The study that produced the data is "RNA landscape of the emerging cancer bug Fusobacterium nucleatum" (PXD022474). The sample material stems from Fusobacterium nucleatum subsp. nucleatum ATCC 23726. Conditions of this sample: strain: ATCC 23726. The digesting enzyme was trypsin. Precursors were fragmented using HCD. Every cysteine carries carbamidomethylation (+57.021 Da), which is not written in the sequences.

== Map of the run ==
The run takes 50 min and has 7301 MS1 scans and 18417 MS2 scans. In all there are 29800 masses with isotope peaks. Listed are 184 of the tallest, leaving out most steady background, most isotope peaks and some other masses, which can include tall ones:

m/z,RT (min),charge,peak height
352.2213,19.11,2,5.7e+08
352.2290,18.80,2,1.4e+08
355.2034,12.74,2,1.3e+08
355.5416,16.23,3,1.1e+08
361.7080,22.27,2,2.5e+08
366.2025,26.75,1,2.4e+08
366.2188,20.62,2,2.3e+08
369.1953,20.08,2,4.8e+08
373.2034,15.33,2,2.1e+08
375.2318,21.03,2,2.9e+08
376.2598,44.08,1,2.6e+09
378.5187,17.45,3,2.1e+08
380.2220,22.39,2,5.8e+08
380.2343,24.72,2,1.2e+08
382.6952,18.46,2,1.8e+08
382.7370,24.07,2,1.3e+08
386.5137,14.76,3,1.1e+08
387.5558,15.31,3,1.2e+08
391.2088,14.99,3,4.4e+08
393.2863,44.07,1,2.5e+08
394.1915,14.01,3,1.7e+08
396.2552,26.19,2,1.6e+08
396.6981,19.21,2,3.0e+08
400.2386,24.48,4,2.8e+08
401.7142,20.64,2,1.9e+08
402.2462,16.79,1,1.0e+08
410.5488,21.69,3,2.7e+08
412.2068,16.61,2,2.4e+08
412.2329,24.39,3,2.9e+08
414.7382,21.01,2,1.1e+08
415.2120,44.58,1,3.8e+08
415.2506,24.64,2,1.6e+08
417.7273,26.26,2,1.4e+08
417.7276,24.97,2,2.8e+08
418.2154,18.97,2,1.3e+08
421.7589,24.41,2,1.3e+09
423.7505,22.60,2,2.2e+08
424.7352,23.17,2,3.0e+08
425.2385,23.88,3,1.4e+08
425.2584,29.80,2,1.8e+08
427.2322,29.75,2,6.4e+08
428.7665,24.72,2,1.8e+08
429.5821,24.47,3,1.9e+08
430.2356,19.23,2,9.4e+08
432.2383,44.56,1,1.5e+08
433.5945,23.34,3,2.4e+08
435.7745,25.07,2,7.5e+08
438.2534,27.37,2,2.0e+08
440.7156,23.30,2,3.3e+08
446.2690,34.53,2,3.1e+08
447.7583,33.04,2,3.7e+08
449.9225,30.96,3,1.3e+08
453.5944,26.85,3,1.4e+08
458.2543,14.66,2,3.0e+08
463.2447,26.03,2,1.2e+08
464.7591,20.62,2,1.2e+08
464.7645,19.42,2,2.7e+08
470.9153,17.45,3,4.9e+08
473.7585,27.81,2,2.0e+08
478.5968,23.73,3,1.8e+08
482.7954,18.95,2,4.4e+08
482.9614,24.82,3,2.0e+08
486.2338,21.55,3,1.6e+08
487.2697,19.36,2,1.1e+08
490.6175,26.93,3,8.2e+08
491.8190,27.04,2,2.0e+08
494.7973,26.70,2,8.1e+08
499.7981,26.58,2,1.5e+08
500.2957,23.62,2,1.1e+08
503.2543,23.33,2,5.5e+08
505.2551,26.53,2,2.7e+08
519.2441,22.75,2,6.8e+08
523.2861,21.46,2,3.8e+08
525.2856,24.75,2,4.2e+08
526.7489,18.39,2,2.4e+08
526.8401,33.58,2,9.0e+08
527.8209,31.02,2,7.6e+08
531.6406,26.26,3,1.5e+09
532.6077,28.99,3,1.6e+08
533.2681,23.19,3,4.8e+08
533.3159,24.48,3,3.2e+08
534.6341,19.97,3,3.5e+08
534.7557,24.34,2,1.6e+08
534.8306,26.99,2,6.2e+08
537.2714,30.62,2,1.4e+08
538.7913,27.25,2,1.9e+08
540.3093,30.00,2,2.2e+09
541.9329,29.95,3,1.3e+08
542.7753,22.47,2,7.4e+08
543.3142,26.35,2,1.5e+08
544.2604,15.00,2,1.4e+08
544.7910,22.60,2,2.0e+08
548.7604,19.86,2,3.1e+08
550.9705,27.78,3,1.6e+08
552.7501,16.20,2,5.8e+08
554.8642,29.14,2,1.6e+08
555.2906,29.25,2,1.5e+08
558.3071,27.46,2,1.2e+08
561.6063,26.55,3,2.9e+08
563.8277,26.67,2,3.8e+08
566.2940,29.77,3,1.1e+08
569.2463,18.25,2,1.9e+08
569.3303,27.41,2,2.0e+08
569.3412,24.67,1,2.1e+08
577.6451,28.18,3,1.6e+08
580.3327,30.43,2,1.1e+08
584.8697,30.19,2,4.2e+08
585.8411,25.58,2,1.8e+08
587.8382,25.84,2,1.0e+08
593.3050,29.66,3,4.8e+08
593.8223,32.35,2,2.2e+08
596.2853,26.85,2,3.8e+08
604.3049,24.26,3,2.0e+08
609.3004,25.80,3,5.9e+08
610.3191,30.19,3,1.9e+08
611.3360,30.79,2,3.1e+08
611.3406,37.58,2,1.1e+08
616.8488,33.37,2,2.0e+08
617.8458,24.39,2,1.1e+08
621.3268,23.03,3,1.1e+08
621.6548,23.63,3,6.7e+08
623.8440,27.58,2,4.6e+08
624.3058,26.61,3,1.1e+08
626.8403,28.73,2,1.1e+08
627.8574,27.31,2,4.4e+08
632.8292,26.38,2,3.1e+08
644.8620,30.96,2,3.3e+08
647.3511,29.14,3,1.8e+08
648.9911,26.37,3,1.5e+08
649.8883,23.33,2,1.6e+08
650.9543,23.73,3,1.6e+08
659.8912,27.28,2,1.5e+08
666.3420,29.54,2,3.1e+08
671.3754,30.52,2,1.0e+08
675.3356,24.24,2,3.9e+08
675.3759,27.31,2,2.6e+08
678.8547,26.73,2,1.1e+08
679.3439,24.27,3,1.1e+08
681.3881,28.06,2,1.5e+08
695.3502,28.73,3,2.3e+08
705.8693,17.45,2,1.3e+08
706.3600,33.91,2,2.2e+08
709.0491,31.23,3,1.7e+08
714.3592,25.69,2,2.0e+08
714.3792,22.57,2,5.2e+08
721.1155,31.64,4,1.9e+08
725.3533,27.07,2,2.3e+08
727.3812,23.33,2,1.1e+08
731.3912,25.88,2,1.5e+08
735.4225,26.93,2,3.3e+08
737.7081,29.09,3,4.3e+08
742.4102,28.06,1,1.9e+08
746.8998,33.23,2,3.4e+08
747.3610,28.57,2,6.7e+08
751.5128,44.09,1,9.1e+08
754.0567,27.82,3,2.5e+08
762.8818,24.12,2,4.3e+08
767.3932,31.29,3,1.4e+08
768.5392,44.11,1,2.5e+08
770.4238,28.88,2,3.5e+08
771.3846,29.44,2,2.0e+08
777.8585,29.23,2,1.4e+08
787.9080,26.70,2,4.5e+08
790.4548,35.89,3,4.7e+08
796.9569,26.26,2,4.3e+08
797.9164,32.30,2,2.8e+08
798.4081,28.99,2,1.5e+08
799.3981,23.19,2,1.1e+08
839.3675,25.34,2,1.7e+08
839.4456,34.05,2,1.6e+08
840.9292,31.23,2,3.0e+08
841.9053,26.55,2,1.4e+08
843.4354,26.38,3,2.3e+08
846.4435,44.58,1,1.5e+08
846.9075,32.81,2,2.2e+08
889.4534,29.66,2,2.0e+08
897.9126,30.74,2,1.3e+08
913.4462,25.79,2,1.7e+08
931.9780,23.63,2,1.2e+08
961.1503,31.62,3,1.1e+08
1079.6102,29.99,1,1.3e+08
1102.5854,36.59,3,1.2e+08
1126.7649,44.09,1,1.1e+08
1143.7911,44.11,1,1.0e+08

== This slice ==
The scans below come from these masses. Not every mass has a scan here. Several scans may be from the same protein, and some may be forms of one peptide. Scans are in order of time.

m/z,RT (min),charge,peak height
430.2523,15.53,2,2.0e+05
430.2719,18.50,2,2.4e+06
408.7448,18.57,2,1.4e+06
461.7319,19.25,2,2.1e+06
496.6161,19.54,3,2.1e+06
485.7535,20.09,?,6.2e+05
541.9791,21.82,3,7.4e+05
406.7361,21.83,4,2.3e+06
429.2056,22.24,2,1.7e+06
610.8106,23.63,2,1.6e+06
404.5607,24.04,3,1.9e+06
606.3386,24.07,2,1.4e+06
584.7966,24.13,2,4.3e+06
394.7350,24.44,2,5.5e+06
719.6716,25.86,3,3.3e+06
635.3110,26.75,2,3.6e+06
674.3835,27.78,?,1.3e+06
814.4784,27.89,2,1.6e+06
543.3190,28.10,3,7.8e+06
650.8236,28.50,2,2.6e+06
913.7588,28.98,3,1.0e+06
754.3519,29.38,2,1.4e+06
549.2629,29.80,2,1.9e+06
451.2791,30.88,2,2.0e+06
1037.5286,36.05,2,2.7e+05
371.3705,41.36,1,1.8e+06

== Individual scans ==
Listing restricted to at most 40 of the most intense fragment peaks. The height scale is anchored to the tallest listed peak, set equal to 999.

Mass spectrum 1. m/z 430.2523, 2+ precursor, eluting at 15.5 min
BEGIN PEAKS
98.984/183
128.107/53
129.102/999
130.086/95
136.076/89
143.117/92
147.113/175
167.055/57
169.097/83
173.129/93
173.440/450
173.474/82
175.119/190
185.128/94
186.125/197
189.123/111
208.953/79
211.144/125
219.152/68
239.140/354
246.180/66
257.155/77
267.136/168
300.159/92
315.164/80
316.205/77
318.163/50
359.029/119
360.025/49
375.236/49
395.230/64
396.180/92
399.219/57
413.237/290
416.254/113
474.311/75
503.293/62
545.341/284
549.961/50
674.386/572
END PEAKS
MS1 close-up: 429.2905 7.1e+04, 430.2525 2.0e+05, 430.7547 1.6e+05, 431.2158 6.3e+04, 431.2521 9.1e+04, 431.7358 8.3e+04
Ranking:
1. GKEAVTVR: 0.95
Source protein: Riboflavin biosynthesis protein RibBA (ribA, D5RAX5)
Peak annotations:
ion	m/z
b2-NH3	169.097
y1	175.119
b2	186.125
b3	315.164
y3	375.236
y4	474.311
y5	545.341
y6	674.386

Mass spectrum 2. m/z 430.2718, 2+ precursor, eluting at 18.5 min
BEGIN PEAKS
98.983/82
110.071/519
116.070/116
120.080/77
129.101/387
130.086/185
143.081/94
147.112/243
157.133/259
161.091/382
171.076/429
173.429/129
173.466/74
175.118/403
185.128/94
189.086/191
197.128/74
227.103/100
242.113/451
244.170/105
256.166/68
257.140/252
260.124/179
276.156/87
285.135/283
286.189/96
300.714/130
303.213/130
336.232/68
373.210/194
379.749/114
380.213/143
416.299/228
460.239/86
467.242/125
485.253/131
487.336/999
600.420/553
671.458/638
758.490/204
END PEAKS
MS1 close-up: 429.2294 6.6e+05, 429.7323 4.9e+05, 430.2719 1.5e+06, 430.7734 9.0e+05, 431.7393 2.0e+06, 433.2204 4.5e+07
Ranking:
1. TSAIAIKR: 0.99
Source protein: Putative isocitrate dehydrogenase, NAD-dependent (icd, D5RBR5)
Peak annotations:
ion	m/z
AI-CO internal	157.133
a2	161.091
b2-H2O	171.076
y1	175.118
AI internal	185.128
b2	189.086
b3-H2O	242.113
y4++	244.170
AIA internal	256.166
b3	260.124
y2-NH3	286.189
y5++	300.714
y2	303.213
y6++	336.232
b4	373.210
y7++	379.749
y3	416.299
y4	487.336
y5	600.420
y6	671.458
y7	758.490

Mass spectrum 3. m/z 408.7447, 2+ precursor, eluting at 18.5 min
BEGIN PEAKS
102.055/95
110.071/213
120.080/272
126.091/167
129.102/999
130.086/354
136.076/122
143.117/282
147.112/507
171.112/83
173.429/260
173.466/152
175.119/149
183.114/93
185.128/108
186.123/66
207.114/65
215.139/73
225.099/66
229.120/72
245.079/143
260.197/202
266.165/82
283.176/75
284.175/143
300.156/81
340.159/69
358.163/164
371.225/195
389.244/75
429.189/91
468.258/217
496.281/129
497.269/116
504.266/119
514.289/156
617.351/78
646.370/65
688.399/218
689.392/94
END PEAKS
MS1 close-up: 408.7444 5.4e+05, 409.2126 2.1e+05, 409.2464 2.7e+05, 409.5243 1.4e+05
Ranking:
1. KAIDELK: 0.85
2. KALDEIK: 0.10
Source protein: UDP-glucose 4-epimerase (galE, D5RCY1)
Peak annotations (first sequence):
ion	m/z
imm(E)	102.055
y1-H2O	129.102
y1-NH3	130.086
y1	147.112
b2-NH3	183.114
y2	260.197
AID internal	300.156
IDE internal	358.163
y3-H2O	371.225
y3	389.244
y4	504.266
y5	617.351
y6	688.399

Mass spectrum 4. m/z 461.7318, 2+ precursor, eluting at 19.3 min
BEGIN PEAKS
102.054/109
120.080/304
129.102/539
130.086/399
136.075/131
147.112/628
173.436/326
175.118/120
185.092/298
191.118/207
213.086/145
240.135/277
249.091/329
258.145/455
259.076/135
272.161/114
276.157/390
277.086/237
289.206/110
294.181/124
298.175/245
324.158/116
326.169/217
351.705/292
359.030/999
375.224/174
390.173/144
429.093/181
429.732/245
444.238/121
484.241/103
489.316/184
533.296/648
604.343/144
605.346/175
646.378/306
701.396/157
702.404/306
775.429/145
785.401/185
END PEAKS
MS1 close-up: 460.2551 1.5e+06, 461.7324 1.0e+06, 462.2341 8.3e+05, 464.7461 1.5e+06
Ranking:
1. M[Oxidation]EIASVEK: 0.99
Source protein: Cytosol non-specific dipeptidase (pepD, D5REV5)
Peak annotations:
ion	m/z
imm(E)	102.054
y1-H2O	129.102
y1-NH3	130.086
y1	147.112
b2-CH4SO	213.086
a2	249.091
y2-H2O	258.145
b2-H2O	259.076
IAS internal	272.161
y2	276.157
b2	277.086
y3	375.224
b3	390.173
prec-CH4SO++	429.732
b5-CH4SO	484.241
y5	533.296
y6	646.378
y7	775.429

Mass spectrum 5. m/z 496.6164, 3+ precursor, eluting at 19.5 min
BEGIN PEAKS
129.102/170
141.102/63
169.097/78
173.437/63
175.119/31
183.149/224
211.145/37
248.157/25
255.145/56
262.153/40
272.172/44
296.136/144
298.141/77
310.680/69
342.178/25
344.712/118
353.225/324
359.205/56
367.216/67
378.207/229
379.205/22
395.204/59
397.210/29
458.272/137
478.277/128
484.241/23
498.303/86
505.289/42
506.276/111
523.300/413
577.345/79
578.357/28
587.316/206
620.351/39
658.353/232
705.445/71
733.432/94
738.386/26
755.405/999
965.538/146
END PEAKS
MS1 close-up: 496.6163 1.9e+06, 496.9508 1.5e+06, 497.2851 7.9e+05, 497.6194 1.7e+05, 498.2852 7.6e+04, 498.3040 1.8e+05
Ranking:
1. KVTGHPIPAEVSPR: 0.99
Source protein: UDP-glucose 4-epimerase (galE, D5RCY1)
Peak annotations:
ion	m/z
PA-CO internal	141.102
PA internal	169.097
y1	175.119
b2-NH3	211.145
y2-NH3	255.145
b5++	262.153
y2	272.172
TGH internal	296.136
PAE internal	298.141
b6++	310.680
y3-NH3	342.178
y3	359.205
y7++	378.207
VTGH internal	395.204
PAEV internal	397.210
y4	458.272
PAEVS internal	484.241
b5-H2O	505.289
b5-NH3	506.276
b5	523.300
y5	587.316
b6	620.351
y6	658.353
a7	705.445
b7	733.432
y7-NH3	738.386
y7	755.405
y9	965.538

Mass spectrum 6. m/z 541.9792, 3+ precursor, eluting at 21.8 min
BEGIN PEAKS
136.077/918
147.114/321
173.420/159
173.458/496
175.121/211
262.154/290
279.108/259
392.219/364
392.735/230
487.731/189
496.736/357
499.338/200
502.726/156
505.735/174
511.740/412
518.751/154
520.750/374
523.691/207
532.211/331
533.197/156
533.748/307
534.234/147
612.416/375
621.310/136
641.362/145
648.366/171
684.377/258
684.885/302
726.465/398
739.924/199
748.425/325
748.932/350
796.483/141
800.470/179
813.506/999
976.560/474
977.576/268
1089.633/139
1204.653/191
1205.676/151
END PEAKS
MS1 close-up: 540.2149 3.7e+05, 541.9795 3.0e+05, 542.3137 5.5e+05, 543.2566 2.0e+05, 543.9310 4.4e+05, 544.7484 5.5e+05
Ranking:
1. KKYDLYSNIRPVK: 0.99
Source protein: Putative isocitrate dehydrogenase, NAD-dependent (icd, D5RBR5)
Peak annotations:
ion	m/z
imm(Y)	136.077
y1	147.114
y4	499.338
y5	612.416
b10++	641.362
b5	648.366
y11++	684.377
y6	726.465
y12++	748.425
y12++ M+1	748.932
y7-NH3	796.483
y7	813.506
y8	976.560
y9	1089.633
y10	1204.653

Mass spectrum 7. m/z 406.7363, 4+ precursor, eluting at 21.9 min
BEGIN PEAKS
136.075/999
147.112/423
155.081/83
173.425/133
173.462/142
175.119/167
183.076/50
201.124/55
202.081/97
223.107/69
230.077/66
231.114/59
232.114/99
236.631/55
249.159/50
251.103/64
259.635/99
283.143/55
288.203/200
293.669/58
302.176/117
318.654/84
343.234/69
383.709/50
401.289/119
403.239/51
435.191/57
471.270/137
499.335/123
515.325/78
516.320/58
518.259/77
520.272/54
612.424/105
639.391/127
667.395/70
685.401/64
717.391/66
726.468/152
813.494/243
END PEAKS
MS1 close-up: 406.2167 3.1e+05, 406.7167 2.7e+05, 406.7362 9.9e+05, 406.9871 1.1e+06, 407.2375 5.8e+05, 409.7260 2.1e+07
Same neutral mass as scan 6, at another charge and at about the same time. Shared peaks include that scan's y1, y4, y5, y6 and y7.
Ranking:
1. KKYDLYSNIRPVK: 0.99
Source protein: Putative isocitrate dehydrogenase, NAD-dependent (icd, D5RBR5)
Peak annotations:
ion	m/z
imm(Y)	136.075
y1	147.112
SN internal	202.081
YS-CO internal	223.107
YS internal	251.103
b4-NH3++	259.635
y3	343.234
b3-NH3	403.239
SNIR internal	471.270
y4	499.335
b4-NH3	518.259
y5	612.424
y6	726.468
y7	813.494

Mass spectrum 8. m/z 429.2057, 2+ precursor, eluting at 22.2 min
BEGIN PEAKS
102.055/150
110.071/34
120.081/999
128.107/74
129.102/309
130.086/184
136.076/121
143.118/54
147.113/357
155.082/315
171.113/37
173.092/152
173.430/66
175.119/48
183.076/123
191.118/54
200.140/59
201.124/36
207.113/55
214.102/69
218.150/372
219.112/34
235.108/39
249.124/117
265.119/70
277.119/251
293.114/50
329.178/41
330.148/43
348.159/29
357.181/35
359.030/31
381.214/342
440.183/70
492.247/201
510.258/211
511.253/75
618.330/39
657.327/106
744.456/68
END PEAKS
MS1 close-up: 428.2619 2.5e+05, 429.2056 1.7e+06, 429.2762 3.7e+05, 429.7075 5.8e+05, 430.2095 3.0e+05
Ranking:
1. EAFEYAK: 0.99
Source protein: Putative isocitrate dehydrogenase, NAD-dependent (icd, D5RBR5)
Peak annotations:
ion	m/z
a1	102.055
imm(F)	120.081
y1-H2O	129.102
y1-NH3	130.086
imm(Y)	136.076
y1	147.113
a2	173.092
b2-H2O	183.076
AF-CO internal	191.118
y2-H2O	200.140
y2-NH3	201.124
YA-CO internal	207.113
y2	218.150
AF internal	219.112
YA internal	235.108
FE-CO internal	249.124
EY-CO internal	265.119
FE internal	277.119
EY internal	293.114
b3-H2O	330.148
b3	348.159
y3	381.214
FEY internal	440.183
y4-H2O	492.247
y4	510.258
y5	657.327

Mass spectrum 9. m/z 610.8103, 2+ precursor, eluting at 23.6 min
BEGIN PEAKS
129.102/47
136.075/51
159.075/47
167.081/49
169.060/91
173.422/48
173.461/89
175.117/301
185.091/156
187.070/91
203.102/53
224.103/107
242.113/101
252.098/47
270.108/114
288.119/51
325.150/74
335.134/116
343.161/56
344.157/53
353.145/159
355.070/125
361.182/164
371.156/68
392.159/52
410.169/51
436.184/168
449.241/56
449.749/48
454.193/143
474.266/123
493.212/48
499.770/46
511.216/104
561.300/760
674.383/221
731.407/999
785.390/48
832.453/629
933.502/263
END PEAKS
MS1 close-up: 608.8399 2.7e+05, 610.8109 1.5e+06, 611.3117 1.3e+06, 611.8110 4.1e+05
Ranking:
1. EGTTTGISIADR: 0.99
Source protein: Riboflavin biosynthesis protein RibBA (ribA, D5RAX5)
Peak annotations:
ion	m/z
a2	159.075
b2-H2O	169.060
y1	175.117
TT-H2O internal	185.091
b2	187.070
TT internal	203.102
b3-H2O	270.108
b3	288.119
y3-NH3	344.157
y3	361.182
b4-H2O	371.156
y4	474.266
y5	561.300
y6	674.383
y7	731.407
y8	832.453
y9	933.502

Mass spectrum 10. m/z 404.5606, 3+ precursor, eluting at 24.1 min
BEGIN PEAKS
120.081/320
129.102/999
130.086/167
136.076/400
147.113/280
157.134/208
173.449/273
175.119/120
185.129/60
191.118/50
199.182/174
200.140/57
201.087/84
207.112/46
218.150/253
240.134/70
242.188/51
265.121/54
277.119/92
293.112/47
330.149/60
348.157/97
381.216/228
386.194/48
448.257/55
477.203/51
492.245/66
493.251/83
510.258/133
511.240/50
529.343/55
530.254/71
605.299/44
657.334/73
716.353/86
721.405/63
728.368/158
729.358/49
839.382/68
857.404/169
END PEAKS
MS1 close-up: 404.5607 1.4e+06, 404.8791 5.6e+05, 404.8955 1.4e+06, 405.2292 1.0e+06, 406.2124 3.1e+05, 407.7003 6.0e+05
Relative to scan 8, this peptide measures about 354.26 Da heavier. Shared peaks include that scan's y1, y2, y3, y4 and y5.
Ranking:
1. IIKEAFEYAK: 0.99
Source protein: Putative isocitrate dehydrogenase, NAD-dependent (icd, D5RBR5)
Peak annotations:
ion	m/z
imm(F)	120.081
y1-H2O	129.102
y1-NH3	130.086
imm(Y)	136.076
y1	147.113
a2	199.182
y2-H2O	200.140
EA internal	201.087
y2	218.150
IK internal	242.188
EY-CO internal	265.121
FE internal	277.119
EY internal	293.112
EAF internal	348.157
y3	381.216
EAFE internal	477.203
y4-H2O	492.245
y8++	493.251
y4	510.258
y5	657.334
y6	728.368
y7-H2O	839.382
y7	857.404

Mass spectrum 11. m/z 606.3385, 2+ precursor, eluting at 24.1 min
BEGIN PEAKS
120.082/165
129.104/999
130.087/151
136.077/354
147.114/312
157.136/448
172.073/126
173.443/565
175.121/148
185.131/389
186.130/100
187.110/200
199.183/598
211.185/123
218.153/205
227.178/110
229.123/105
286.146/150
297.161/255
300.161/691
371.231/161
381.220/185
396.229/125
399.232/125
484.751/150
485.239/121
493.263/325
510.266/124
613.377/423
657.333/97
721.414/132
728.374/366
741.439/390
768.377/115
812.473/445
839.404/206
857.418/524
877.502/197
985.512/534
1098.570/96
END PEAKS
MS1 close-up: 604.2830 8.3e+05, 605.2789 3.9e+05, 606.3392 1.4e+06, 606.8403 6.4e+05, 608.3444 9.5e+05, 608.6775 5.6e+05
The same neutral mass as scan 10, in a different charge state and at about the same time. The peaks in common include that scan's y1, y2, y3, y4, y5, y6, y7 and y8++.
Ranking:
1. IIKEAFEYAK: 0.99
Source protein: Putative isocitrate dehydrogenase, NAD-dependent (icd, D5RBR5)
Peak annotations:
ion	m/z
imm(F)	120.082
y1-H2O	129.104
y1-NH3	130.087
imm(Y)	136.077
y1	147.114
a2	199.183
y2	218.153
b2	227.178
y3	381.220
y8-NH3++	484.751
y8++	493.263
y4	510.266
y5	657.333
y6	728.374
y7-H2O	839.404
y7	857.418
y8	985.512

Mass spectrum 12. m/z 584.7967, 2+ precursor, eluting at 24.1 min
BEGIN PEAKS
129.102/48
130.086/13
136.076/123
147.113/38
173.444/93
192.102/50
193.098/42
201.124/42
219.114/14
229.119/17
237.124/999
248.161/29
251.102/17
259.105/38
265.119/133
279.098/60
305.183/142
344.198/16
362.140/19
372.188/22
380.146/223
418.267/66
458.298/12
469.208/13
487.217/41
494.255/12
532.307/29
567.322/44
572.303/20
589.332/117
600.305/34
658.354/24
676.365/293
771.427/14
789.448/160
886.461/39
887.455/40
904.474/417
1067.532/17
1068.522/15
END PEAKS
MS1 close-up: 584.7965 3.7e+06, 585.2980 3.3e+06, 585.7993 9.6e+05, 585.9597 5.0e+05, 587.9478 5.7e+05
Ranking:
1. TYDLSGNIGTK: 0.99
Source protein: Putative isocitrate dehydrogenase, NAD-dependent (icd, D5RBR5)
Peak annotations:
ion	m/z
y1-H2O	129.102
y1-NH3	130.086
imm(Y)	136.076
y1	147.113
LS internal	201.124
DL internal	229.119
a2	237.124
y2	248.161
YD-CO internal	251.102
SGN internal	259.105
b2	265.119
YD internal	279.098
y3	305.183
b3-H2O	362.140
LSGN internal	372.188
b3	380.146
y4	418.267
y5	532.307
y6-NH3	572.303
y6	589.332
y7-H2O	658.354
y7	676.365
y8	789.448
y9-H2O	886.461
y9-NH3	887.455
y9	904.474
y10	1067.532

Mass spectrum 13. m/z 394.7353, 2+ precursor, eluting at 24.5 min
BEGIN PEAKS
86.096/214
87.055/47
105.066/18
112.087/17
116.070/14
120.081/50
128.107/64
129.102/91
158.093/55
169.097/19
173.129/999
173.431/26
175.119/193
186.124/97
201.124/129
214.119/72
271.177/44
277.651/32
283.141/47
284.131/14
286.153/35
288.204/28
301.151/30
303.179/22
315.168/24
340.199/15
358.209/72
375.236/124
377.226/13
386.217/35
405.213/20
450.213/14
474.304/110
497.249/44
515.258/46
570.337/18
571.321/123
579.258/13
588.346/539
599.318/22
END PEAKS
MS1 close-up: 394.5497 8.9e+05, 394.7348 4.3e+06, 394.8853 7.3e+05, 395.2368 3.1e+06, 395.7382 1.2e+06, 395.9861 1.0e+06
Ranking:
1. SINVSLR: 0.98
Source protein: Putative isocitrate dehydrogenase, NAD-dependent (icd, D5RBR5)
Peak annotations:
ion	m/z
imm(L/I)	86.096
imm(N)	87.055
imm(R-NH3)	112.087
y1-NH3	158.093
a2	173.129
y1	175.119
NV-CO internal	186.124
b2	201.124
NV internal	214.119
y2-NH3	271.177
NVS-H2O internal	283.141
y2	288.204
NVS internal	301.151
b3	315.168
y3-NH3	358.209
y3	375.236
y4	474.304
y5-H2O	570.337
y5-NH3	571.321
y5	588.346

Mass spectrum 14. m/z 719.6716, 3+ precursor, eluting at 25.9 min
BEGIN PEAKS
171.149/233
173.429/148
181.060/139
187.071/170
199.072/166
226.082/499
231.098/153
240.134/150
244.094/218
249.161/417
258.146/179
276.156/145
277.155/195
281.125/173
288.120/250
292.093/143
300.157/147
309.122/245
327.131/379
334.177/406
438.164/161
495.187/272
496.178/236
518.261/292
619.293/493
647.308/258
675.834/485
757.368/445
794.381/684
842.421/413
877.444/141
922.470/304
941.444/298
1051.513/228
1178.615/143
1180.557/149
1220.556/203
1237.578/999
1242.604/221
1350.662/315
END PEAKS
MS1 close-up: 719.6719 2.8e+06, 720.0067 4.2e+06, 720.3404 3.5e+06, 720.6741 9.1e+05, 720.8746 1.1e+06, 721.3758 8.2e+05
Ranking:
1. ENTEGLYIGEEKFENQEK: 0.99
Source protein: Putative isocitrate dehydrogenase, NAD-dependent (icd, D5RBR5)
Peak annotations:
ion	m/z
EG internal	187.071
b2-H2O	226.082
TE internal	231.098
b2	244.094
LY-CO internal	249.161
y2-H2O	258.146
y2	276.156
LY internal	277.155
TEG internal	288.120
EGL internal	300.157
b3-H2O	327.131
GLY internal	334.177
y4	518.261
y10++	619.293
y5	647.308
y11++	675.834
y12++	757.368
y6	794.381
y14++	842.421
y7	922.470
b16++	941.444
y8	1051.513
y9	1180.557
y10-NH3	1220.556
y10	1237.578
y11	1350.662

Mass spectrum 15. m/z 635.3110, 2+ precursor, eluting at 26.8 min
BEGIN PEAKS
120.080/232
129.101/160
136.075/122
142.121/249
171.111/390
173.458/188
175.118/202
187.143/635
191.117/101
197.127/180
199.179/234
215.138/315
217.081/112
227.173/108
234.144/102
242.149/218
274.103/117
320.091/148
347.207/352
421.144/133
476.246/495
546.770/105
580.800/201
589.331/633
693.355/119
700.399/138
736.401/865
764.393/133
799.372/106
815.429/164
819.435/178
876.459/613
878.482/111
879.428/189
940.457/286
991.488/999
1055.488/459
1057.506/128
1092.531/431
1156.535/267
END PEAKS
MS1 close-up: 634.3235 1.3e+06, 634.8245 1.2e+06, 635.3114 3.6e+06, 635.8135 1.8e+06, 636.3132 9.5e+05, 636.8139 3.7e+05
Ranking:
1. ITDGM[Oxidation]FLETAR: 0.99
Source protein: Putative isocitrate dehydrogenase, NAD-dependent (icd, D5RBR5)
Peak annotations:
ion	m/z
imm(F)	120.080
y1	175.118
a2	187.143
b2-H2O	197.127
b2	215.138
TD internal	217.081
TDG internal	274.103
DGM[Oxidation] internal	320.091
y3	347.207
y4	476.246
y5	589.331
y6	736.401
y7-CH4SO	819.435
y8-CH4SO	876.459
y8	940.457
y9-CH4SO	991.488
y9	1055.488
y10-CH4SO	1092.531
y10	1156.535

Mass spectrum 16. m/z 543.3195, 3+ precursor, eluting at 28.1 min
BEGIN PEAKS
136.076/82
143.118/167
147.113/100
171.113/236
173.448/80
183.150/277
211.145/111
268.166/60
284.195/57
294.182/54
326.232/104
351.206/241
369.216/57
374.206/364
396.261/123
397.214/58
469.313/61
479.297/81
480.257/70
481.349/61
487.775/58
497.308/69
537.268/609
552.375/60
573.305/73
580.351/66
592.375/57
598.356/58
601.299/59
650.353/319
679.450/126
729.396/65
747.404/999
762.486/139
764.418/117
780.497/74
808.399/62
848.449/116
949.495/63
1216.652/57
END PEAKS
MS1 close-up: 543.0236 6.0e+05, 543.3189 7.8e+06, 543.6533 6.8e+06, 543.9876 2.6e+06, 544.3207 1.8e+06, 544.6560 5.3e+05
Ranking:
1. VAIKGPITTPIGEGFK: 0.99
Source protein: Putative isocitrate dehydrogenase, NAD-dependent (icd, D5RBR5)
Peak annotations:
ion	m/z
a2	143.118
y1	147.113
b2	171.113
PI-CO internal	183.150
PI internal	211.145
GPI internal	268.166
b3	284.195
y2	294.182
y3	351.206
GPIT internal	369.216
y7++	374.206
IKGP internal	396.261
b5	469.313
y5	537.268
PIGEGF internal	601.299
y6	650.353
b7	679.450
y7-H2O	729.396
y7	747.404
b8-H2O	762.486
b8	780.497
y8	848.449
y9	949.495
y12	1216.652

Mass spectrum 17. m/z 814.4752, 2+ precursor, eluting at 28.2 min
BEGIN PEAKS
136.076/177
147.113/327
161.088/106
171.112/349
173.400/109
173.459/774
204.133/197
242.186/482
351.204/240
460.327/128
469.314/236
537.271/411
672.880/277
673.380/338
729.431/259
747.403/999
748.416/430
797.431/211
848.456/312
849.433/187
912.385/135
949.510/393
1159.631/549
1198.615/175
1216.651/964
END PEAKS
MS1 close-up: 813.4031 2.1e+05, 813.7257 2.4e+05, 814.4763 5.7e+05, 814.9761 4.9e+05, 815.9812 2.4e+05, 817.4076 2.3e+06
The same neutral mass as scan 16, at another charge and at about the same time. Shared peaks include that scan's b5, y1, y3, y5, y7, y8, y9 and y12.
Ranking:
1. VAIKGPITTPIGEGFK: 0.99
Source protein: Putative isocitrate dehydrogenase, NAD-dependent (icd, D5RBR5)
Peak annotations:
ion	m/z
y1	147.113
b2	171.112
IK internal	242.186
y3	351.204
b5	469.314
y5	537.271
y13++	672.880
y13++ M+1	673.380
y14++	729.431
y7	747.403
y8	848.456
y9	949.510
y11	1159.631
y12	1216.651

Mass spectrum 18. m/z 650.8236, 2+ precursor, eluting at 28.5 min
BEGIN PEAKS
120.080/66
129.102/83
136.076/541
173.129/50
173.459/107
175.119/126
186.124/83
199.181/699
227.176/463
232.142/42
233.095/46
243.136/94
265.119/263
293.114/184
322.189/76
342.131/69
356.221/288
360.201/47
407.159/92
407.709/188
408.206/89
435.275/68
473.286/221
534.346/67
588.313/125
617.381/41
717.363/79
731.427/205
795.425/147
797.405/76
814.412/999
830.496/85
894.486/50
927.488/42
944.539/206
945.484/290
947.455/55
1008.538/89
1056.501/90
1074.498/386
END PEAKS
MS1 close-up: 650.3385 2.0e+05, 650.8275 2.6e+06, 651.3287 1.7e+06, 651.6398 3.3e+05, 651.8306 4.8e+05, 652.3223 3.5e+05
Ranking:
1. YENVNM[Oxidation]VIFR: 0.99
Source protein: Putative isocitrate dehydrogenase, NAD-dependent (icd, D5RBR5)
Peak annotations:
ion	m/z
imm(F)	120.080
imm(Y)	136.076
y1	175.119
a2	265.119
b2	293.114
y2	322.189
b3	407.159
y3	435.275
y4	534.346
y5-CH4SO	617.381
y6-CH4SO	731.427
y6	795.425
y7-CH4SO	830.496
y7	894.486
y8-CH4SO	944.539
y8	1008.538

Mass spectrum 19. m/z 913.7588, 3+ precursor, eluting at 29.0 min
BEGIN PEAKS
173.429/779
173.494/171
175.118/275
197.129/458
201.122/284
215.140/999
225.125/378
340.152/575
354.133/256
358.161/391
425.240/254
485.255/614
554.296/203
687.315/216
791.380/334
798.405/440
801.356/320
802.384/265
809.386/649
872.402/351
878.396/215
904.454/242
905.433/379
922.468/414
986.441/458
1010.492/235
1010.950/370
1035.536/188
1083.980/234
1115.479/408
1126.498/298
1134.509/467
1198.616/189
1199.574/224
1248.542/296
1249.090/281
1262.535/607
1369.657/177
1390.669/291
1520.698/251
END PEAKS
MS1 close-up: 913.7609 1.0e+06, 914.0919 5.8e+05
Ranking:
1. EIDITFNEEKEKFENANSDFYR picked at isotope +1: 0.99
Source protein: Cytosol non-specific dipeptidase (pepD, D5REV5)
Peak annotations:
ion	m/z
y1	175.118
a2	215.140
b2-H2O	225.125
b3-H2O	340.152
b3	358.161
y3	485.255
y5	687.315
y6	801.356
y7	872.402
y8	986.441
y17++	1083.980
y9	1115.479
y18++	1134.509
y10	1262.535

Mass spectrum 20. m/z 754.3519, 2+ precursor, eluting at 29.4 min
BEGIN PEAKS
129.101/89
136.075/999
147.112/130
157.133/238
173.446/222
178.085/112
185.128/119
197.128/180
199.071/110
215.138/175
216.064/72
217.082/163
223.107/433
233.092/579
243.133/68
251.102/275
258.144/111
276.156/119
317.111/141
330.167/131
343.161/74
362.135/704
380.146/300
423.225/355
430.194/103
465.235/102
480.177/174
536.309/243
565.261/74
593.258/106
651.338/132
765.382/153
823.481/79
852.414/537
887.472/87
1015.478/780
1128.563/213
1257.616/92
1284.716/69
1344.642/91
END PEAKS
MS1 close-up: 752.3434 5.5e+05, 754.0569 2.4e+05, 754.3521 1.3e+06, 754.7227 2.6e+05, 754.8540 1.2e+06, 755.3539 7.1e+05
Ranking:
1. YSEIYSNDLFEK: 0.99
Source protein: Cytosol non-specific dipeptidase (pepD, D5REV5)
Peak annotations:
ion	m/z
y1-H2O	129.101
imm(Y)	136.075
y1	147.112
SE-H2O internal	199.071
EI-CO internal	215.138
SE internal	217.082
a2	223.107
b2-H2O	233.092
EI internal	243.133
b2	251.102
y2-H2O	258.144
y2	276.156
SND internal	317.111
SEI internal	330.167
NDL internal	343.161
b3-H2O	362.135
b3	380.146
y3	423.225
SNDL internal	430.194
YSND internal	480.177
y4	536.309
y5	651.338
y6	765.382
y7	852.414
y8	1015.478
y9	1128.563
y10	1257.616
y11	1344.642

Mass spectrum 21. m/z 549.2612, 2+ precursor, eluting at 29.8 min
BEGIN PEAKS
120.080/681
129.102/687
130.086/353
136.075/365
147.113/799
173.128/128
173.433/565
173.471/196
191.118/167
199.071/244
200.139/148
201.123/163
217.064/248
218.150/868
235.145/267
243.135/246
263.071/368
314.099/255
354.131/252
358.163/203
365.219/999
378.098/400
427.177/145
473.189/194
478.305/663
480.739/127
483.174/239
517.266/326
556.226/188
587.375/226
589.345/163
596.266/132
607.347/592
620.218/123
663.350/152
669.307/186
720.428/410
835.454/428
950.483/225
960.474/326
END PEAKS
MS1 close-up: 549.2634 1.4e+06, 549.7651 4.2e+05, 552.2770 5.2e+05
Ranking:
1. M[Oxidation]DDLEIFAK: 0.99
Source protein: Riboflavin biosynthesis protein RibBA (ribA, D5RAX5)
Peak annotations:
ion	m/z
imm(F)	120.080
y1-H2O	129.102
y1-NH3	130.086
y1	147.113
b2-CH4SO	199.071
y2-H2O	200.139
y2-NH3	201.123
y2	218.150
LE internal	243.135
b2	263.071
b3-CH4SO	314.099
DLE internal	358.163
y3	365.219
b3	378.098
DDLE internal	473.189
y4	478.305
prec-CH4SO++	517.266
b5-CH4SO	556.226
y5-H2O	589.345
y5	607.347
b5	620.218
b6-CH4SO	669.307
y6	720.428
y7	835.454
y8	950.483

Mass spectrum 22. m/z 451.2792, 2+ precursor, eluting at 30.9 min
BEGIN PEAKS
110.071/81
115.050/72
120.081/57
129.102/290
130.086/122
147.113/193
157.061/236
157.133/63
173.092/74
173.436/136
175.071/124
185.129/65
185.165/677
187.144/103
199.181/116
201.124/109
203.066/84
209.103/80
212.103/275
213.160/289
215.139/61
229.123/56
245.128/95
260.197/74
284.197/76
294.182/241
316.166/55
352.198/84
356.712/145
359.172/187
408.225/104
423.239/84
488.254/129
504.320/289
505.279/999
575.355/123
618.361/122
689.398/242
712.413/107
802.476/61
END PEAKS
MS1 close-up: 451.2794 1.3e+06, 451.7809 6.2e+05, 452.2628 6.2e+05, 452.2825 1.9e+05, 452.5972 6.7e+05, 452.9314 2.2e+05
Ranking:
1. VLALPNFK: 0.99
Source protein: Putative isocitrate dehydrogenase, NAD-dependent (icd, D5RBR5)
Peak annotations:
ion	m/z
imm(F)	120.081
y1-H2O	129.102
y1-NH3	130.086
y1	147.113
LA-CO internal	157.133
LA internal	185.129
a2	185.165
PN internal	212.103
b2	213.160
b3	284.197
y2	294.182
PNF internal	359.172
y3	408.225
y4-NH3	488.254
y4	505.279
y5	618.361
y6	689.398
y7	802.476

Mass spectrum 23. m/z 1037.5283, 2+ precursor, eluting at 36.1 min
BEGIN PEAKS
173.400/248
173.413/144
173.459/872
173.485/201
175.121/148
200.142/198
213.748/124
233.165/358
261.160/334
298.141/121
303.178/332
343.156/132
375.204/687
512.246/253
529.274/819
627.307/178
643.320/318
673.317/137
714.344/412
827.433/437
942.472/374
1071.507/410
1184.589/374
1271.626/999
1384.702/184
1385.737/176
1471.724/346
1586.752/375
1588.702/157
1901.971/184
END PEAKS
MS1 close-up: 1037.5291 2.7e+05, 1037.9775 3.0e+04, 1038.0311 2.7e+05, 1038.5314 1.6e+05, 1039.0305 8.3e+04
Ranking:
1. IFNIDSLSLEDIANPEQR: 0.99
Source protein: Magnesium transport protein CorA (corA, D5R9W7)
Peak annotations:
ion	m/z
y1	175.121
a2	233.165
b2	261.160
y2	303.178
b3	375.204
y4-NH3	512.246
y4	529.274
y11-H2O++	627.307
y5	643.320
b6-NH3	673.317
y6	714.344
y7	827.433
y8	942.472
y9	1071.507
y10	1184.589
y11	1271.626
y12	1384.702
y13	1471.724
y14	1586.752

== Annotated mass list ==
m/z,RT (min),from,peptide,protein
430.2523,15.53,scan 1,GKEAVTVR,ribA
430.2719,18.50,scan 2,TSAIAIKR,icd
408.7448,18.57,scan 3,KAIDELK,galE
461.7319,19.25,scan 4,M[Oxidation]EIASVEK,pepD
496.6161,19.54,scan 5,KVTGHPIPAEVSPR,galE
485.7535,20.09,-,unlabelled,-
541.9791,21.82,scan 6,KKYDLYSNIRPVK,icd
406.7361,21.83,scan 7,KKYDLYSNIRPVK,icd
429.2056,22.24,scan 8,EAFEYAK,icd
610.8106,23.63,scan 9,EGTTTGISIADR,ribA
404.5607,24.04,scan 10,IIKEAFEYAK,icd
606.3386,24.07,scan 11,IIKEAFEYAK,icd
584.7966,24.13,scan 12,TYDLSGNIGTK,icd
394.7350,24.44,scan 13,SINVSLR,icd
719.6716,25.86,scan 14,ENTEGLYIGEEKFENQEK,icd
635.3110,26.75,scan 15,ITDGM[Oxidation]FLETAR,icd
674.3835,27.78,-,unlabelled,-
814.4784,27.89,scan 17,VAIKGPITTPIGEGFK,icd
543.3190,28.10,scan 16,VAIKGPITTPIGEGFK,icd
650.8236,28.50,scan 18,YENVNM[Oxidation]VIFR,icd
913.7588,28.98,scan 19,EIDITFNEEKEKFENANSDFYR picked at isotope +1,pepD
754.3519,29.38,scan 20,YSEIYSNDLFEK,pepD
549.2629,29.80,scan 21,M[Oxidation]DDLEIFAK,ribA
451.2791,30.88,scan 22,VLALPNFK,icd
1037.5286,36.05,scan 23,IFNIDSLSLEDIANPEQR,corA
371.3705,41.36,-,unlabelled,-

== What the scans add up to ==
- Scans 1, 9 and 21: 3 peptides of Riboflavin biosynthesis protein RibBA (ribA, D5RAX5). These scans cover residues 92-103, 174-182 and 244-251 of its 399 residues.
- Scans 2, 6, 7, 8, 10, 11, 12, 13, 14, 15, 16, 17, 18 and 22: 11 peptides of Putative isocitrate dehydrogenase, NAD-dependent (icd, D5RBR5). These scans cover residues 63-98, 107-142, 151-160, 178-188 and 305-323 of its 333 residues.
- Scans 3 and 5: 2 peptides of UDP-glucose 4-epimerase (galE, D5RCY1). These scans cover residues 268-281 and 295-301 of its 329 residues.
- Scans 4, 19 and 20: 3 peptides of Cytosol non-specific dipeptidase (pepD, D5REV5). These scans cover residues 186-207, 311-322 and 466-473 of its 486 residues.